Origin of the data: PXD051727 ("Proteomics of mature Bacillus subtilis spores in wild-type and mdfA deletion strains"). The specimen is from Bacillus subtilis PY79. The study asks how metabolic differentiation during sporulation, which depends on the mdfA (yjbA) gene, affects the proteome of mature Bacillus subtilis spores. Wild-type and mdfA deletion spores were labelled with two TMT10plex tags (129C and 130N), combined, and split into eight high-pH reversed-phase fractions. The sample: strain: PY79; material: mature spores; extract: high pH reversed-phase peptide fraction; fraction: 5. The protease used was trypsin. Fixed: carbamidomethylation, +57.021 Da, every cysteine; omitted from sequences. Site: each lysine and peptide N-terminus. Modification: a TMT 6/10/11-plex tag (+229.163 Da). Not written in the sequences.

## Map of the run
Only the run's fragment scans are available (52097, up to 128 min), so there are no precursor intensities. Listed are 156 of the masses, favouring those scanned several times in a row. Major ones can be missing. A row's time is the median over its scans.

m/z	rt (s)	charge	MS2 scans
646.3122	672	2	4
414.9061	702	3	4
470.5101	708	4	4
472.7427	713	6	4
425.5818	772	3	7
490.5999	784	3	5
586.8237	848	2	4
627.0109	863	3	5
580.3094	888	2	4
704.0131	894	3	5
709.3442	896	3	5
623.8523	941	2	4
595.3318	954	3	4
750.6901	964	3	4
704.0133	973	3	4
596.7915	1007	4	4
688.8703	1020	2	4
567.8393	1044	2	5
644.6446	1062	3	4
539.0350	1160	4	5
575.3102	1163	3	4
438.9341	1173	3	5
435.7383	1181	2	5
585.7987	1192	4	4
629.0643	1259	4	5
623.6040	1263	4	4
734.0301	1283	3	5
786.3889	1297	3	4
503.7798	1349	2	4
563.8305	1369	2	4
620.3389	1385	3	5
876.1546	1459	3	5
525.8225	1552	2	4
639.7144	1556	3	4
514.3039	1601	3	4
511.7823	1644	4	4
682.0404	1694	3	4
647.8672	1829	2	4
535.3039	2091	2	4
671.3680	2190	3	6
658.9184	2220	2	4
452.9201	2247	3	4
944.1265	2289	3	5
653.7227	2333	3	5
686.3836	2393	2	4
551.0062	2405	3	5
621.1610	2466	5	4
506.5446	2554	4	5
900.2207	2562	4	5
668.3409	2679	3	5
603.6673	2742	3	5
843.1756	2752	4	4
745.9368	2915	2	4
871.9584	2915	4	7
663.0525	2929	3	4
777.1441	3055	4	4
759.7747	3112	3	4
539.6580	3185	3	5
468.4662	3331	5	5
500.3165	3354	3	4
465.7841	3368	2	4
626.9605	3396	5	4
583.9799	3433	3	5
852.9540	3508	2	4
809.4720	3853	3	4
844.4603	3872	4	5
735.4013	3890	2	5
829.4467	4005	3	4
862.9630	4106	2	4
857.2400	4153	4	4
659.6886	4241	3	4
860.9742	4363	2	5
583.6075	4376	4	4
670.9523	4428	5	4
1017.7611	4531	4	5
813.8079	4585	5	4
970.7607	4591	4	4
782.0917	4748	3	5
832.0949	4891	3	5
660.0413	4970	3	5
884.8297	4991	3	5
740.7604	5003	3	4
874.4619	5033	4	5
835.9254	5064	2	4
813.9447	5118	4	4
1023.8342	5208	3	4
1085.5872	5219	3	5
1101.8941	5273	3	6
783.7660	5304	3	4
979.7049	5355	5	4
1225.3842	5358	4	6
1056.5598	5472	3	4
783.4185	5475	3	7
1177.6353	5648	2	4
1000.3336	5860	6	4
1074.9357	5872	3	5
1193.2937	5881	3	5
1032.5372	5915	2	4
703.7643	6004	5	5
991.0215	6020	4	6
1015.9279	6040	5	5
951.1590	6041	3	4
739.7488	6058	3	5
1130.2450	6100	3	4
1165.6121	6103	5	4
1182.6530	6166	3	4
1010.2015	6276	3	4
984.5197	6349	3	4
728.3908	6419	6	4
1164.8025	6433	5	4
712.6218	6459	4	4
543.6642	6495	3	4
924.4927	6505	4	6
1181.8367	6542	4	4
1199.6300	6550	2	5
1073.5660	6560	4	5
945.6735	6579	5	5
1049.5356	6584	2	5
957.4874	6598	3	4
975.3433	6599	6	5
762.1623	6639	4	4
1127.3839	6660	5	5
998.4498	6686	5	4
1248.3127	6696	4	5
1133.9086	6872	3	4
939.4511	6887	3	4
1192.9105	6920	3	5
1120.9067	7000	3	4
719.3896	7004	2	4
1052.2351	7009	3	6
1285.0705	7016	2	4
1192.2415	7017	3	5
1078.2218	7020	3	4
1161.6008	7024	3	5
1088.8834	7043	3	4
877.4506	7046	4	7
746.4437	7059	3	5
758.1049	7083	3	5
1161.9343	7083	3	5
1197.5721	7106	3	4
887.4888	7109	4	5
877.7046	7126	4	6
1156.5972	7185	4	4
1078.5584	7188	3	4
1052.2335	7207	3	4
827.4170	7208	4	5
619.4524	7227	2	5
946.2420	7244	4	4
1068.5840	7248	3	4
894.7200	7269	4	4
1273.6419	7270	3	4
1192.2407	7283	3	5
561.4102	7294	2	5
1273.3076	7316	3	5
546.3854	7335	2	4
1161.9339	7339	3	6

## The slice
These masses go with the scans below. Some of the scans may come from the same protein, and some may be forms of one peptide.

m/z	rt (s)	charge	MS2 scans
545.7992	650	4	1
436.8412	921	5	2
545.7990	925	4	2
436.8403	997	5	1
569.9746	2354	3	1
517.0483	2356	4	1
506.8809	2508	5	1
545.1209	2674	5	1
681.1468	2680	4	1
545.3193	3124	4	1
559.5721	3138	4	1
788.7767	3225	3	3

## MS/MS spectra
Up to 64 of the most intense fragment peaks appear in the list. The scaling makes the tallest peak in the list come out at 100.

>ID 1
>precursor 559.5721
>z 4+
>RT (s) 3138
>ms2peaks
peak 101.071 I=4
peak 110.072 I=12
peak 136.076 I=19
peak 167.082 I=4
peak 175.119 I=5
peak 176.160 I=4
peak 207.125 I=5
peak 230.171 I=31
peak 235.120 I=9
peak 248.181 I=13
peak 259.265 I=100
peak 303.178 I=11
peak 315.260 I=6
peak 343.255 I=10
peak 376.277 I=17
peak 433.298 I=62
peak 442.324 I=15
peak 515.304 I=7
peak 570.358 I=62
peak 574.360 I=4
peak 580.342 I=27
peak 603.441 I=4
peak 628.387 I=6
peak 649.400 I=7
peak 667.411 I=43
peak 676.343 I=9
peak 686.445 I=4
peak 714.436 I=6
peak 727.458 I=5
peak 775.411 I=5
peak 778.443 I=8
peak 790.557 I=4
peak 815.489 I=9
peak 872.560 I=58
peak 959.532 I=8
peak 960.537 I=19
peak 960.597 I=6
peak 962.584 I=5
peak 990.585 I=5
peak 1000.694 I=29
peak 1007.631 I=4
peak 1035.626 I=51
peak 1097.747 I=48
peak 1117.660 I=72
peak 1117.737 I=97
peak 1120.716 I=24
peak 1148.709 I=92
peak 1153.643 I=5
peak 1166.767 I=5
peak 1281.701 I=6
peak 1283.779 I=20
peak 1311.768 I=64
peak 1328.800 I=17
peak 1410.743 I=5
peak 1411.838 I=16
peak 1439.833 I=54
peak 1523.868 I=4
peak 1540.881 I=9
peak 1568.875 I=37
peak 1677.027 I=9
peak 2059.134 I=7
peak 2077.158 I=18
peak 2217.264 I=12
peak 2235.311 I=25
Peptide: GLKDYLYQEPHGK, near certain, 98%
From: Spore coat protein G (cotG, P39801)
Assigned peaks:
101.071	immonium Q
110.072	immonium H
136.076	immonium Y
207.125	internal PH-CO
230.171	cleaved tag
235.120	internal PH
376.277	y1+
433.298	y2+
570.358	y3+
649.400	y4-H2O+
667.411	y4+
778.443	y5-H2O+
872.560	b4+
1007.631	a5+
1035.626	b5+
1120.716	a6+
1148.709	b6+
1283.779	a7+
1311.768	b7+
1411.838	a8+
1439.833	b8+
1540.881	a9+
1568.875	b9+

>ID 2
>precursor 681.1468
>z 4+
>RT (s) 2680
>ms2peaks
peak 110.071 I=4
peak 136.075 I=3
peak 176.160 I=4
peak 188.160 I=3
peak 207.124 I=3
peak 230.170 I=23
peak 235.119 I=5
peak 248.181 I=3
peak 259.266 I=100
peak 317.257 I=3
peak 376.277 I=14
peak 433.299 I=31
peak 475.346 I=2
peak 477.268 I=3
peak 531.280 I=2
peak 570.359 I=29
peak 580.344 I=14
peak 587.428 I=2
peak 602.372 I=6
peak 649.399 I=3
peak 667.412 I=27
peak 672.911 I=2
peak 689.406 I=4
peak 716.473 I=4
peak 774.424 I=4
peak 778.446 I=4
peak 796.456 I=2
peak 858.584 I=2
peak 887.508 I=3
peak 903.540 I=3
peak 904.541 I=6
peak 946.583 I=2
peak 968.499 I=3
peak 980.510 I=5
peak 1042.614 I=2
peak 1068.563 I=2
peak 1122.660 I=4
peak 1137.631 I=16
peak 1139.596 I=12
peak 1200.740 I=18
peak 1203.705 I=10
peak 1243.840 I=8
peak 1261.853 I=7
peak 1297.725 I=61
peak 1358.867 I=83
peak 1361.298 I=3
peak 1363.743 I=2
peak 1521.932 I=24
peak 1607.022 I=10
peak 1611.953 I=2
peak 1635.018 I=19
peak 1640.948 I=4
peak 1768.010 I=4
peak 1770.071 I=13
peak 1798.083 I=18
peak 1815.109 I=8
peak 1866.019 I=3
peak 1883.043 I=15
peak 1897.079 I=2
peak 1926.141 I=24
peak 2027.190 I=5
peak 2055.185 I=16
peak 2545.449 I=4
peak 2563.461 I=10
Relative to scan 1, this peptide measures about 486.30 Da heavier. Shared peaks include that scan's y1+, y2+, y3+ and y4+. Shifted by that mass: that scan's b4+ to 1358.867 (b6+ here), b5+ to 1521.932 (b7+ here), b6+ to 1635.018 (b8+ here), b7+ to 1798.083 (b9+ here), b8+ to 1926.141 (b10+ here).
Peptide: KEGLKDYLYQEPHGK, near certain, 99%
From: Spore coat protein G (cotG, P39801)
Assigned peaks:
110.071	immonium H
136.075	immonium Y
207.124	internal PH-CO
230.170	cleaved tag
235.119	internal PH
376.277	y1+
433.299	y2+
570.359	y3+
587.428	b1+
649.399	y4-H2O+
667.412	y4+
716.473	b2+
778.446	y5-H2O+
796.456	y5+
1243.840	b5+
1358.867	b6+
1361.298	precursor++
1521.932	b7+
1607.022	a8+
1635.018	b8+
1798.083	b9+
1926.141	b10+
2027.190	a11+
2055.185	b11+

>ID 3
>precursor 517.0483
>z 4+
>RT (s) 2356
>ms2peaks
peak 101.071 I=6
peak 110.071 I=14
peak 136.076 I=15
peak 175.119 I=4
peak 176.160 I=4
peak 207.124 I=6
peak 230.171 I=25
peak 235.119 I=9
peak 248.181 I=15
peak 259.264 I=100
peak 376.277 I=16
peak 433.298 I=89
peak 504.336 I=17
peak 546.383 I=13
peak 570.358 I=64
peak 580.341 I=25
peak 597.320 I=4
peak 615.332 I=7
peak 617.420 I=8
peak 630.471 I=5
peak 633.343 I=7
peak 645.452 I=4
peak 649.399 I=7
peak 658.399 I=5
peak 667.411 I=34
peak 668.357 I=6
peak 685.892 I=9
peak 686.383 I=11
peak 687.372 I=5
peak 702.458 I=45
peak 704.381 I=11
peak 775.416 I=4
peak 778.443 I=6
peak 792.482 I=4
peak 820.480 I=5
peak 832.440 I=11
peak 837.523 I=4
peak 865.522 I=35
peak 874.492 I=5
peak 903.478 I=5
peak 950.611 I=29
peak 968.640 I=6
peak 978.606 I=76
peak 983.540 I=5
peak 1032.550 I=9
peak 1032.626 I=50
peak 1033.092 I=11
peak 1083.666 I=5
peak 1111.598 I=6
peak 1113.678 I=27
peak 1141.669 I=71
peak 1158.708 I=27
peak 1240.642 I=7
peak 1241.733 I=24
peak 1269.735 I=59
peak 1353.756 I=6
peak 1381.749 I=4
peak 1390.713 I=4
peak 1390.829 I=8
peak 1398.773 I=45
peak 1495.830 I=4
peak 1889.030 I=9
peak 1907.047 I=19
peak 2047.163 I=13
Relative to scan 1, this peptide measures about 170.10 Da lighter. Shared peaks include that scan's y1+, y2+, y3+ and y4+. Shifted by that mass: that scan's b4+ to 702.458 (b2+ here), b5+ to 865.522 (b3+ here), b6+ to 978.606 (b4+ here), b7+ to 1141.669 (b5+ here), b8+ to 1269.735 (b6+ here).
Peptide: KDYLYQEPHGK, near certain, 99%
From: Spore coat protein G (cotG, P39801)
Assigned peaks:
101.071	immonium Q
110.071	immonium H
136.076	immonium Y
207.124	internal PH-CO
230.171	cleaved tag
235.119	internal PH
376.277	y1+
433.298	y2+
570.358	y3+
649.399	y4-H2O+
667.411	y4+
702.458	b2+
778.443	y5-H2O+
837.523	a3+
865.522	b3+
950.611	a4+
978.606	b4+
1033.092	precursor++
1113.678	a5+
1141.669	b5+
1241.733	a6+
1269.735	b6+
1381.749	b7-NH3+
1398.773	b7+
1495.830	b8+

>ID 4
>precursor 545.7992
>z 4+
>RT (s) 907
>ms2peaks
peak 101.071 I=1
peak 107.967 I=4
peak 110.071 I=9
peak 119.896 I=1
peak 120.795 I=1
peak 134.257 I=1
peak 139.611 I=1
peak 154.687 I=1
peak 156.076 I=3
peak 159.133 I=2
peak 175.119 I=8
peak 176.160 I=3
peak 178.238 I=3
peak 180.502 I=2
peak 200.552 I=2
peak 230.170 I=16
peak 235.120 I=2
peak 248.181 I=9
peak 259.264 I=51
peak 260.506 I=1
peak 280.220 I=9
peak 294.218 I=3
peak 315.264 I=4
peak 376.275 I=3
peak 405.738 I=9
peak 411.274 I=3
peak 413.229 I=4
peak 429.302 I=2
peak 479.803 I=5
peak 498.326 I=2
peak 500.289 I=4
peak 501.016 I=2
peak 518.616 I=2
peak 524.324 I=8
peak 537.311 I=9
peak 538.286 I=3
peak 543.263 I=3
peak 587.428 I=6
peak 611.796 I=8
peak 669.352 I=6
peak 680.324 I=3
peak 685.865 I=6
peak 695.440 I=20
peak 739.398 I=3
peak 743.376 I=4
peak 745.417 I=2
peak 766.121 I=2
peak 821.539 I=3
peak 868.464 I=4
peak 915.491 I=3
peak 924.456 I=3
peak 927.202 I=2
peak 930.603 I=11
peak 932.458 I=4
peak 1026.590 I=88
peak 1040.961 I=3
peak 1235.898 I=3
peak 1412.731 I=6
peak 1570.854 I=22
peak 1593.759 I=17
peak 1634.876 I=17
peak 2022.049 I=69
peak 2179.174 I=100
Peptide: KPHHHCDDYKR, near certain, 99%
From: Spore coat protein G (cotG, P39801)
Assigned peaks:
110.071	immonium H
175.119	y1+
230.170	cleaved tag
294.218	b1++
405.738	y4++
411.274	b3++
479.803	b4++
543.263	y6++
587.428	b1+
611.796	y7++
680.324	y8++
685.865	b7++
695.440	y3+
743.376	b8++
821.539	b3+
1593.759	y10+

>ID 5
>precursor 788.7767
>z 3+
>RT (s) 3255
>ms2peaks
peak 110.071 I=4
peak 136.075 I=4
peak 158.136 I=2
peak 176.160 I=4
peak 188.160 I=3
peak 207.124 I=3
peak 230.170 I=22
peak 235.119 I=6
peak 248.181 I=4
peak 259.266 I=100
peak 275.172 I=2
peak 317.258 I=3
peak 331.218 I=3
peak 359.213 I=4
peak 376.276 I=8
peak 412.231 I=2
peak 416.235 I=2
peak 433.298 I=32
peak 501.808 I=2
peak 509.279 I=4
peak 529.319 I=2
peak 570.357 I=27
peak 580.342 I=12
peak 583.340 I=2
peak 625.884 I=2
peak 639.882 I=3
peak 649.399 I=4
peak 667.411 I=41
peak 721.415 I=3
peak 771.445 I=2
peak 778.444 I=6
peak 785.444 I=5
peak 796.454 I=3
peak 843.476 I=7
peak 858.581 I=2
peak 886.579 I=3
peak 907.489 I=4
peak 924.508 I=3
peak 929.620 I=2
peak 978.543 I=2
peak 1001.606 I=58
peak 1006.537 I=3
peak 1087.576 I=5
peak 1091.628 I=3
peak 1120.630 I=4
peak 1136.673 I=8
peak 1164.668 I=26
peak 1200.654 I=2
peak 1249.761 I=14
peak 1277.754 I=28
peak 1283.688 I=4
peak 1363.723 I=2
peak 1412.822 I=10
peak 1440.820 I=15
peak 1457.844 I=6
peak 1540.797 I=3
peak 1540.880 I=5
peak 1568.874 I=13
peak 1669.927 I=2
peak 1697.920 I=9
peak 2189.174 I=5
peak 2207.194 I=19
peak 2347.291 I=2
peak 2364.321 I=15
Compared with scan 1, this peptide measures about 129.05 Da heavier. Shared peaks include scan 1's y1+, y2+, y3+ and y4+. Shifted by that mass: scan 1's b4+ to 1001.606 (b5+ here), b5+ to 1164.668 (b6+ here), b6+ to 1277.754 (b7+ here), b7+ to 1440.820 (b8+ here), b8+ to 1568.874 (b9+ here).
Peptide: EGLKDYLYQEPHGK, near certain, 99%
From: Spore coat protein G (cotG, P39801)
Assigned peaks:
110.071	immonium H
136.075	immonium Y
207.124	internal PH-CO
230.170	cleaved tag
235.119	internal PH
331.218	a1+
359.213	b1+
376.276	y1+
416.235	b2+
433.298	y2+
529.319	b3+
570.357	y3+
649.399	y4-H2O+
667.411	y4+
778.444	y5-H2O+
796.454	y5+
858.581	a4+
886.579	b4+
907.489	y6-NH3+
924.508	y6+
1001.606	b5+
1087.576	y7+
1136.673	a6+
1164.668	b6+
1200.654	y8+
1249.761	a7+
1277.754	b7+
1363.723	y9+
1412.822	a8+
1440.820	b8+
1540.880	a9+
1568.874	b9+
1669.927	a10+
1697.920	b10+
2364.321	precursor+

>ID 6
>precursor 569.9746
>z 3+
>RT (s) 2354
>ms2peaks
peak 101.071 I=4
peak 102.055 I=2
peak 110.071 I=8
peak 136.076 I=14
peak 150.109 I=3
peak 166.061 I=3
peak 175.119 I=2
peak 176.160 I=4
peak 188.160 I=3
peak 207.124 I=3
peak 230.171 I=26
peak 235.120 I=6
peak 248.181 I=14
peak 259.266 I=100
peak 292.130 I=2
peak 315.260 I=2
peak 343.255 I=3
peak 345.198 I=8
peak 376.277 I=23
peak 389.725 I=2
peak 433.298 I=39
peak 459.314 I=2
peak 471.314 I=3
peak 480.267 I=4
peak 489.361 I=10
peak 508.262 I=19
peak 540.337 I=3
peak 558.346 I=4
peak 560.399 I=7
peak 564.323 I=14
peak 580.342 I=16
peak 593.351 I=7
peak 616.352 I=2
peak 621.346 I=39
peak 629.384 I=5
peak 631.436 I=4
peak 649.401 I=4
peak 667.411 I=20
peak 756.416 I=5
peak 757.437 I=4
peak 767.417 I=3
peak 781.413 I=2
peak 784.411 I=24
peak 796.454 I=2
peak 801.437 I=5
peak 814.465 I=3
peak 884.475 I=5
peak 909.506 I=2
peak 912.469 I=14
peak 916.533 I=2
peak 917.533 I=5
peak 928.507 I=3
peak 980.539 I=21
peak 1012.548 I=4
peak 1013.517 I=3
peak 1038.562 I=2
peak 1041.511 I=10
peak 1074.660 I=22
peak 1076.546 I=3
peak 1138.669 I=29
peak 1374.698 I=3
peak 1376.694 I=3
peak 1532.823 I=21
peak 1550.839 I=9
Relative to scan 3, this peptide measures about 357.26 Da lighter. The peaks in common include that scan's y1+, y2+ and y4+. Moved by the same mass: scan 3's b2+ to 345.198 (b1+ here), b3+ to 508.262 (b2+ here), b4+ to 621.346 (b3+ here), b5+ to 784.411 (b4+ here), b6+ to 912.469 (b5+ here).
Peptide: DYLYQEPHGK, near certain, 99%
From: Spore coat protein G (cotG, P39801)
Assigned peaks:
101.071	immonium Q
102.055	immonium E
110.071	immonium H
136.076	immonium Y
230.171	cleaved tag
345.198	b1+
376.277	y1+
389.725	y5-H2O++
433.298	y2+
480.267	a2+
508.262	b2+
593.351	a3+
621.346	b3+
649.401	y4-H2O+
667.411	y4+
756.416	a4+
784.411	b4+
796.454	y5+
884.475	a5+
912.469	b5+
1013.517	a6+
1041.511	b6+
Likely interfering peptide: LQSAQGNM[+15.9949]AAIK/3 at m/z 569.33, with b2+ 471.314, y2+ 489.361, b3+ 558.346, y3+ 560.399, b4+ 629.384, y4+ 631.436, b6+ 814.465, b7+ 928.507

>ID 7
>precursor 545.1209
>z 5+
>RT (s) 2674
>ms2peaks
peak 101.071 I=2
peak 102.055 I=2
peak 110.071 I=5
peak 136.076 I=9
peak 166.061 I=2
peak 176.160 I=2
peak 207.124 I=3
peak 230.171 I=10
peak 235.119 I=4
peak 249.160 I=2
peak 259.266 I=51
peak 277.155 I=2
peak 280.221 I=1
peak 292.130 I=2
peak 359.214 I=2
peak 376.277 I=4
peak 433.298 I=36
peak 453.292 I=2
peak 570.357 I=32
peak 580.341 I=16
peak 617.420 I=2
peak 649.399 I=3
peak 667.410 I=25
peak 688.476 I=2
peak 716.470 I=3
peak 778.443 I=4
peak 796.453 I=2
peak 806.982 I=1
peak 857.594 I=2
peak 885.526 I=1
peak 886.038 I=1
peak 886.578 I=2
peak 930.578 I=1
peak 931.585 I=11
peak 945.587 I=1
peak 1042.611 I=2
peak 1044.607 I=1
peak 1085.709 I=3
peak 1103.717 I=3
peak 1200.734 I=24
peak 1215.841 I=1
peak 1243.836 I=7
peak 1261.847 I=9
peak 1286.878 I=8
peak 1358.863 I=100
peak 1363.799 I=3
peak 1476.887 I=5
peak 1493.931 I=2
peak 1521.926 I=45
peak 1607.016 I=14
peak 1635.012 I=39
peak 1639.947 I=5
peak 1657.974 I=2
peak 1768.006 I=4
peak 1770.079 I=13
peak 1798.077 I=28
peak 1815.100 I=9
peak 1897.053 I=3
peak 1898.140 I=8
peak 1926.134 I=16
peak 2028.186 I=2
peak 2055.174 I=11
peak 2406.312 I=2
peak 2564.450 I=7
Same neutral mass as scan 2, at another charge and at about the same time. Shared peaks include that scan's b9+, b10+, b11+, y1+, y2+, y3+, y4+ and y5+.
Peptide: KEGLKDYLYQEPHGK, near certain, 99%
From: Spore coat protein G (cotG, P39801)
Assigned peaks:
101.071	immonium Q
102.055	immonium E
110.071	immonium H
136.076	immonium Y
207.124	internal PH-CO
230.171	cleaved tag
235.119	internal PH
249.160	internal YL-CO
277.155	internal YL
292.130	internal YQ
376.277	y1+
433.298	y2+
570.357	y3+
649.399	y4-H2O+
667.410	y4+
688.476	a2+
716.470	b2+
778.443	y5-H2O+
796.453	y5+
886.578	b4+
1215.841	a5+
1243.836	b5+
1358.863	b6+
1493.931	a7+
1521.926	b7+
1607.016	a8+
1635.012	b8+
1770.079	a9+
1798.077	b9+
1898.140	a10+
1926.134	b10+
2055.174	b11+

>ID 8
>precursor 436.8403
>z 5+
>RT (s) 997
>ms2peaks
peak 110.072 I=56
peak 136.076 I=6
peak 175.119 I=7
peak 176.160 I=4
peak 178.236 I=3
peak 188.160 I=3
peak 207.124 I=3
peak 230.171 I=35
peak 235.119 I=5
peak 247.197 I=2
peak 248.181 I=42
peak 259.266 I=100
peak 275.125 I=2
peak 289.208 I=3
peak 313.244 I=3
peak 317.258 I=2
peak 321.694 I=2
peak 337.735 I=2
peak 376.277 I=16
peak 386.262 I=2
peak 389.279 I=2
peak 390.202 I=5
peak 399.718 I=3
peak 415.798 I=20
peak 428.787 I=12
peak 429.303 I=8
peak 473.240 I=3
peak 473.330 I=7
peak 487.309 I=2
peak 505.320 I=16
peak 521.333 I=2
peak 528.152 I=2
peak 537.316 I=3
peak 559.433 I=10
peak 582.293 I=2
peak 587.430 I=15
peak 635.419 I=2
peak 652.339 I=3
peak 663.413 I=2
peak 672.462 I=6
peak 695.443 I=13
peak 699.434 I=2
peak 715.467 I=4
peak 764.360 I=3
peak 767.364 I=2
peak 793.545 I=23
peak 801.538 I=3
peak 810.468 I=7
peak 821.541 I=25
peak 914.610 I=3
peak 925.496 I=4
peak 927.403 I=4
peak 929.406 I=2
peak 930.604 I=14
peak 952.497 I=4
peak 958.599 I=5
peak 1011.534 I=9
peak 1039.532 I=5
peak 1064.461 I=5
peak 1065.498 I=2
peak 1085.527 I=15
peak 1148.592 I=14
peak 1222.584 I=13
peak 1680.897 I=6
The same neutral mass as scan 4, in a different charge state, but 2 min later. Shared peaks include that scan's b1+, b3+, y1+ and y3+.
Peptide: KPHHHCDDYKR, near certain, 99%
From: Spore coat protein G (cotG, P39801)
Assigned peaks:
110.072	immonium H
136.076	immonium Y
175.119	y1+
230.171	cleaved tag
528.152	internal HCDD
559.433	a1+
587.430	b1+
695.443	y3+
793.545	a3+
810.468	y4+
821.541	b3+
925.496	y5+
930.604	a4+
958.599	b4+
1085.527	y6+
1222.584	y7+

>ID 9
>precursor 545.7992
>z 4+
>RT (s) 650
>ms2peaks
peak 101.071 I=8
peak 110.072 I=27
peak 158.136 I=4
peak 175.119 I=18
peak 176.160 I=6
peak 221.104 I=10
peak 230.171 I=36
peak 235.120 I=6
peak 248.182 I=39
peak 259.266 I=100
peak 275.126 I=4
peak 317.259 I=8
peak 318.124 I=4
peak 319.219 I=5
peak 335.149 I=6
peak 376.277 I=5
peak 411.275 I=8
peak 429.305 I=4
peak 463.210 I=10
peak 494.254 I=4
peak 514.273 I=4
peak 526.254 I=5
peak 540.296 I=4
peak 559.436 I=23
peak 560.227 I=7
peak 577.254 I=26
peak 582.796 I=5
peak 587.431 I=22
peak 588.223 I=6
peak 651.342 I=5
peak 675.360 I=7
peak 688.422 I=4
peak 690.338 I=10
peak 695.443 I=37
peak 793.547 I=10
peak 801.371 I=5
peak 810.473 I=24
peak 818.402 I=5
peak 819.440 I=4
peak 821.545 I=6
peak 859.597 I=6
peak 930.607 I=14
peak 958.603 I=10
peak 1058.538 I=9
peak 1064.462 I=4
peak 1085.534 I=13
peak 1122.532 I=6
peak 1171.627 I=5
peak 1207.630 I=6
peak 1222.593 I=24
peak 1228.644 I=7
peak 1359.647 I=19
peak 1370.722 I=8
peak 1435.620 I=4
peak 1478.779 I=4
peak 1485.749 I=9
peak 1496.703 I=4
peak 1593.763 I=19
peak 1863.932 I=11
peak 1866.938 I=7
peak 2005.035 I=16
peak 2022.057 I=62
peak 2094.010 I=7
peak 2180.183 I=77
Same precursor as scan 4, but 4 min earlier. Recurring here: scan 4's b1+, b3+, b3++, y1+, y3+ and y10+.
Peptide: KPHHHCDDYKR, near certain, 99%
From: Spore coat protein G (cotG, P39801)
Assigned peaks:
110.072	immonium H
175.119	y1+
230.171	cleaved tag
411.275	b3++
559.436	a1+
587.431	b1+
695.443	y3+
793.547	a3+
810.473	y4+
821.545	b3+
930.607	a4+
958.603	b4+
1085.534	y6+
1222.593	y7+
1359.647	y8+
1370.722	b7+
1485.749	b8+
1496.703	y9+
1593.763	y10+
2180.183	precursor+

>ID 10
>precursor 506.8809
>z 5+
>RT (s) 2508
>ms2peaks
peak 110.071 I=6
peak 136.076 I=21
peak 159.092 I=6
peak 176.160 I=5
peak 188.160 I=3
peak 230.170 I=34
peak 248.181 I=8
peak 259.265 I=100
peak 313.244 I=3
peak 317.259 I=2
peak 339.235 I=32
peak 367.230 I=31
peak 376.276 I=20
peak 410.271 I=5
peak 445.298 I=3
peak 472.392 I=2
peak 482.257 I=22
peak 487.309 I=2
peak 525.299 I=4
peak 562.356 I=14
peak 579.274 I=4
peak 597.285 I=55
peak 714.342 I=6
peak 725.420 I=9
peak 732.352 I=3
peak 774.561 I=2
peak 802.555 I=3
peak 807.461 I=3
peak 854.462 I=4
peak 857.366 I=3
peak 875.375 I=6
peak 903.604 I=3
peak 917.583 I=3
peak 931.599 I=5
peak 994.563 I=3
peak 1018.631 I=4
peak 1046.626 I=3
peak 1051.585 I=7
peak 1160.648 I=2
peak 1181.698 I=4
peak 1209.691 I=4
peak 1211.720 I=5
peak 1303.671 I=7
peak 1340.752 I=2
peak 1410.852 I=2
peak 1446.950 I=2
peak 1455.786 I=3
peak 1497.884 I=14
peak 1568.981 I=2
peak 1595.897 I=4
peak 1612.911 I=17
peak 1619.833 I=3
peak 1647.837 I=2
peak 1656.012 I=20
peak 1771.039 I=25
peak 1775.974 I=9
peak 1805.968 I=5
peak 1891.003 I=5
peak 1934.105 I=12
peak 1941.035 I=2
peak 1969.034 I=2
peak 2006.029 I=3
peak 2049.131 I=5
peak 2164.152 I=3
Peptide: HDDYDSKKEYWK, near certain, 99%
From: Spore coat protein G (cotG, P39801)
Assigned peaks:
110.071	immonium H
136.076	immonium Y
159.092	immonium W
230.170	cleaved tag
339.235	a1+
367.230	b1+
376.276	y1+
445.298	internal SK
482.257	b2+
487.309	internal KE
562.356	y2+
579.274	b3-H2O+
597.285	b3+
725.420	y3+
802.555	internal SKK
854.462	y4+
857.366	b5-H2O+
875.375	b5+
917.583	internal DSKK
931.599	internal SKKE
1211.720	y5+
1568.981	y6+
1656.012	y7+
1771.039	y8+
1805.968	b9+
1934.105	y9+
1941.035	a10+
1969.034	b10+
2049.131	y10+
2164.152	y11+

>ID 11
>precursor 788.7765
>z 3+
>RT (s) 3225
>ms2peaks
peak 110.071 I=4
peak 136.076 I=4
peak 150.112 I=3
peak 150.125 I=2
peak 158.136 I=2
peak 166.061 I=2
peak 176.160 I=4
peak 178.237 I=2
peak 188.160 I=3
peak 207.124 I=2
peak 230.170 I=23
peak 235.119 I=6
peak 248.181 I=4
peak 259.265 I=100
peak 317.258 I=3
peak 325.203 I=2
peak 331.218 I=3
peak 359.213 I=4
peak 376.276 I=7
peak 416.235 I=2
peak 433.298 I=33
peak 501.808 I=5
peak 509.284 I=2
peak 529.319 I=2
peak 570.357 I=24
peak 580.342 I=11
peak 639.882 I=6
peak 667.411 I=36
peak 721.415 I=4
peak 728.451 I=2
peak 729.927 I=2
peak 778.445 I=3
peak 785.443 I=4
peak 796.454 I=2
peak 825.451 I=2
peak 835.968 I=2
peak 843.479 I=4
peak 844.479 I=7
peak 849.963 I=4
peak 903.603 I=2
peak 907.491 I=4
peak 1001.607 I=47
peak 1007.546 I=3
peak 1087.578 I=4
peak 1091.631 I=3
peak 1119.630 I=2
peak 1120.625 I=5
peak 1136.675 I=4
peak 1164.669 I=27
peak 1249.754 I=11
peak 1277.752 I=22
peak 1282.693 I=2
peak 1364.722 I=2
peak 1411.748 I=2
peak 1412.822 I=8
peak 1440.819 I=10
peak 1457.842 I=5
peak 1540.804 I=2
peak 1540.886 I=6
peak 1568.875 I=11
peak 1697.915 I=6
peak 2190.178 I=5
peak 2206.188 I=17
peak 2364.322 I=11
Same precursor as scan 5. The peaks in common include scan 5's b9+, b10+, y1+, y2+, y3+, y4+, y5+ and y7+.
Peptide: EGLKDYLYQEPHGK, near certain, 99%
From: Spore coat protein G (cotG, P39801)
Assigned peaks:
110.071	immonium H
136.076	immonium Y
207.124	internal PH-CO
230.170	cleaved tag
235.119	internal PH
331.218	a1+
359.213	b1+
376.276	y1+
416.235	b2+
433.298	y2+
529.319	b3+
570.357	y3+
667.411	y4+
778.445	y5-H2O+
796.454	y5+
907.491	y6-NH3+
1001.607	b5+
1087.578	y7+
1136.675	a6+
1164.669	b6+
1249.754	a7+
1277.752	b7+
1412.822	a8+
1440.819	b8+
1540.886	a9+
1568.875	b9+
1697.915	b10+
2364.322	precursor+

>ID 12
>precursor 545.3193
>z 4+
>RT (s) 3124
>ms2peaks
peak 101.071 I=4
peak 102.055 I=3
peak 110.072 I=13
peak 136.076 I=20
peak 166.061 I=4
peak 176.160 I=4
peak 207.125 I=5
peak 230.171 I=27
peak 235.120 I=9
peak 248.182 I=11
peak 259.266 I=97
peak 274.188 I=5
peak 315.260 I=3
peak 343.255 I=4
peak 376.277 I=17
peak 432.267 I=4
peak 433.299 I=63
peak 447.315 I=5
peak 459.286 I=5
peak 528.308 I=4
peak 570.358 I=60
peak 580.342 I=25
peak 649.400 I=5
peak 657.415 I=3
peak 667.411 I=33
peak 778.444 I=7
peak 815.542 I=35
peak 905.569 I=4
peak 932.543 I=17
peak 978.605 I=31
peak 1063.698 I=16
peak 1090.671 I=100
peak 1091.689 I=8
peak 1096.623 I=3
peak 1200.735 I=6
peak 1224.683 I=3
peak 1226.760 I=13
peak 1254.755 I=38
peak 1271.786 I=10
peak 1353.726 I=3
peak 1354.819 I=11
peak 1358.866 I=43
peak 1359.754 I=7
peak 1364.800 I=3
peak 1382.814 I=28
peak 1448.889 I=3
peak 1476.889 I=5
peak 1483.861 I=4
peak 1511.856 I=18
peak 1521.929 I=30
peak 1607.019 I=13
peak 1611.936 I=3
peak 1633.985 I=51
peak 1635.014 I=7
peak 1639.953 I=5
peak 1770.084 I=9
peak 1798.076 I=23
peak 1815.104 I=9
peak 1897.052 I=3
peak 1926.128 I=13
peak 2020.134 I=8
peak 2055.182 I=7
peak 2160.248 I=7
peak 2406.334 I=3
Compared with scan 1, this peptide measures about 57.01 Da lighter. The peaks in common include that scan's y1+, y2+, y3+ and y4+. Moved by the same mass: that scan's b4+ to 815.542 (b3+ here), b5+ to 978.605 (b4+ here), b6+ to 1091.689 (b5+ here), b7+ to 1254.755 (b6+ here), b8+ to 1382.814 (b7+ here).
Peptide: LKDYLYQEPHGK, near certain, 99%
From: Spore coat protein G (cotG, P39801)
Assigned peaks:
101.071	immonium Q
102.055	immonium E
110.072	immonium H
136.076	immonium Y
230.171	cleaved tag
315.260	a1+
343.255	b1+
376.277	y1+
433.299	y2+
570.358	y3+
649.400	y4-H2O+
667.411	y4+
778.444	y5-H2O+
815.542	b3+
978.605	b4+
1063.698	a5+
1091.689	b5+
1226.760	a6+
1254.755	b6+
1354.819	a7+
1364.800	b7-H2O+
1382.814	b7+
1483.861	a8+
1511.856	b8+

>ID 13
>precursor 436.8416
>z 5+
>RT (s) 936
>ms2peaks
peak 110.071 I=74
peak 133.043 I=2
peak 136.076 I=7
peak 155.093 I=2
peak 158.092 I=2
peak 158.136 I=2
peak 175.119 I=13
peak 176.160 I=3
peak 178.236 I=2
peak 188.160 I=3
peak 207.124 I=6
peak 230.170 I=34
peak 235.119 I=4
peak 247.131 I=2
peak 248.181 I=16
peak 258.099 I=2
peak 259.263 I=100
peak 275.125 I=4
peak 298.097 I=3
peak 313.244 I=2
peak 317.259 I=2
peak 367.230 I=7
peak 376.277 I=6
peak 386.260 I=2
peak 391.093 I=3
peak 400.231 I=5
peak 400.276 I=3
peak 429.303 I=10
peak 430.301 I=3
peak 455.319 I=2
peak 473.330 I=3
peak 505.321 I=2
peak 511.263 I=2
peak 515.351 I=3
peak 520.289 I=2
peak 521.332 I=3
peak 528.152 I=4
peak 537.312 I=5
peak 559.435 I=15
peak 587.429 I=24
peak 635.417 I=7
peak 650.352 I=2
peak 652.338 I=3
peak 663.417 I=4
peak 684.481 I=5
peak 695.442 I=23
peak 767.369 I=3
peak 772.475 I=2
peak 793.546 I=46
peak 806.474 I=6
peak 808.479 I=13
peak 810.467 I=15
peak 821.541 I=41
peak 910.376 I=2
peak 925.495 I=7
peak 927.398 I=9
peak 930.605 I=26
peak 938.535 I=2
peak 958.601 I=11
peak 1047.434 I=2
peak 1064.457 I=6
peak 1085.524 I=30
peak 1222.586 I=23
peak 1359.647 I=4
Same neutral mass as scan 4, in a different charge state and at about the same time. Recurring here: scan 4's b1+, b3+, y1+ and y3+.
Peptide: KPHHHCDDYKR, near certain, 99%
From: Spore coat protein G (cotG, P39801)
Assigned peaks:
110.071	immonium H
133.043	immonium C(cam)
136.076	immonium Y
158.092	y1-NH3+
175.119	y1+
207.124	internal PH-CO
230.170	cleaved tag
235.119	internal PH
247.131	internal HH-CO
275.125	internal HH
298.097	internal HC
391.093	internal CDD
515.351	y2-NH3+
521.332	internal YK
528.152	internal HCDD
559.435	a1+
587.429	b1+
684.481	b2+
695.442	y3+
793.546	a3+
810.467	y4+
821.541	b3+
925.495	y5+
930.605	a4+
958.601	b4+
1085.524	y6+
1222.586	y7+
1359.647	y8+

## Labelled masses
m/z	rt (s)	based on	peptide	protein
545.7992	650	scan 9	KPHHHCDDYKR	cotG
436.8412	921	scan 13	KPHHHCDDYKR	cotG
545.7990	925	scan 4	KPHHHCDDYKR	cotG
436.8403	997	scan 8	KPHHHCDDYKR	cotG
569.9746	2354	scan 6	DYLYQEPHGK	cotG
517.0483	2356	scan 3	KDYLYQEPHGK	cotG
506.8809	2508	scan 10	HDDYDSKKEYWK	cotG
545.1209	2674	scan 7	KEGLKDYLYQEPHGK	cotG
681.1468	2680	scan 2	KEGLKDYLYQEPHGK	cotG
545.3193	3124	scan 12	LKDYLYQEPHGK	cotG
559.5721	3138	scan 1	GLKDYLYQEPHGK	cotG
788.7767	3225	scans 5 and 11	EGLKDYLYQEPHGK	cotG

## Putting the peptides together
- Scans 1, 2, 3, 4, 5, 6, 7, 8, 9, 10, 11, 12 and 13: 8 peptides of Spore coat protein G (cotG, P39801). These scans cover residues 18-32 and 161-183 of its 195 residues.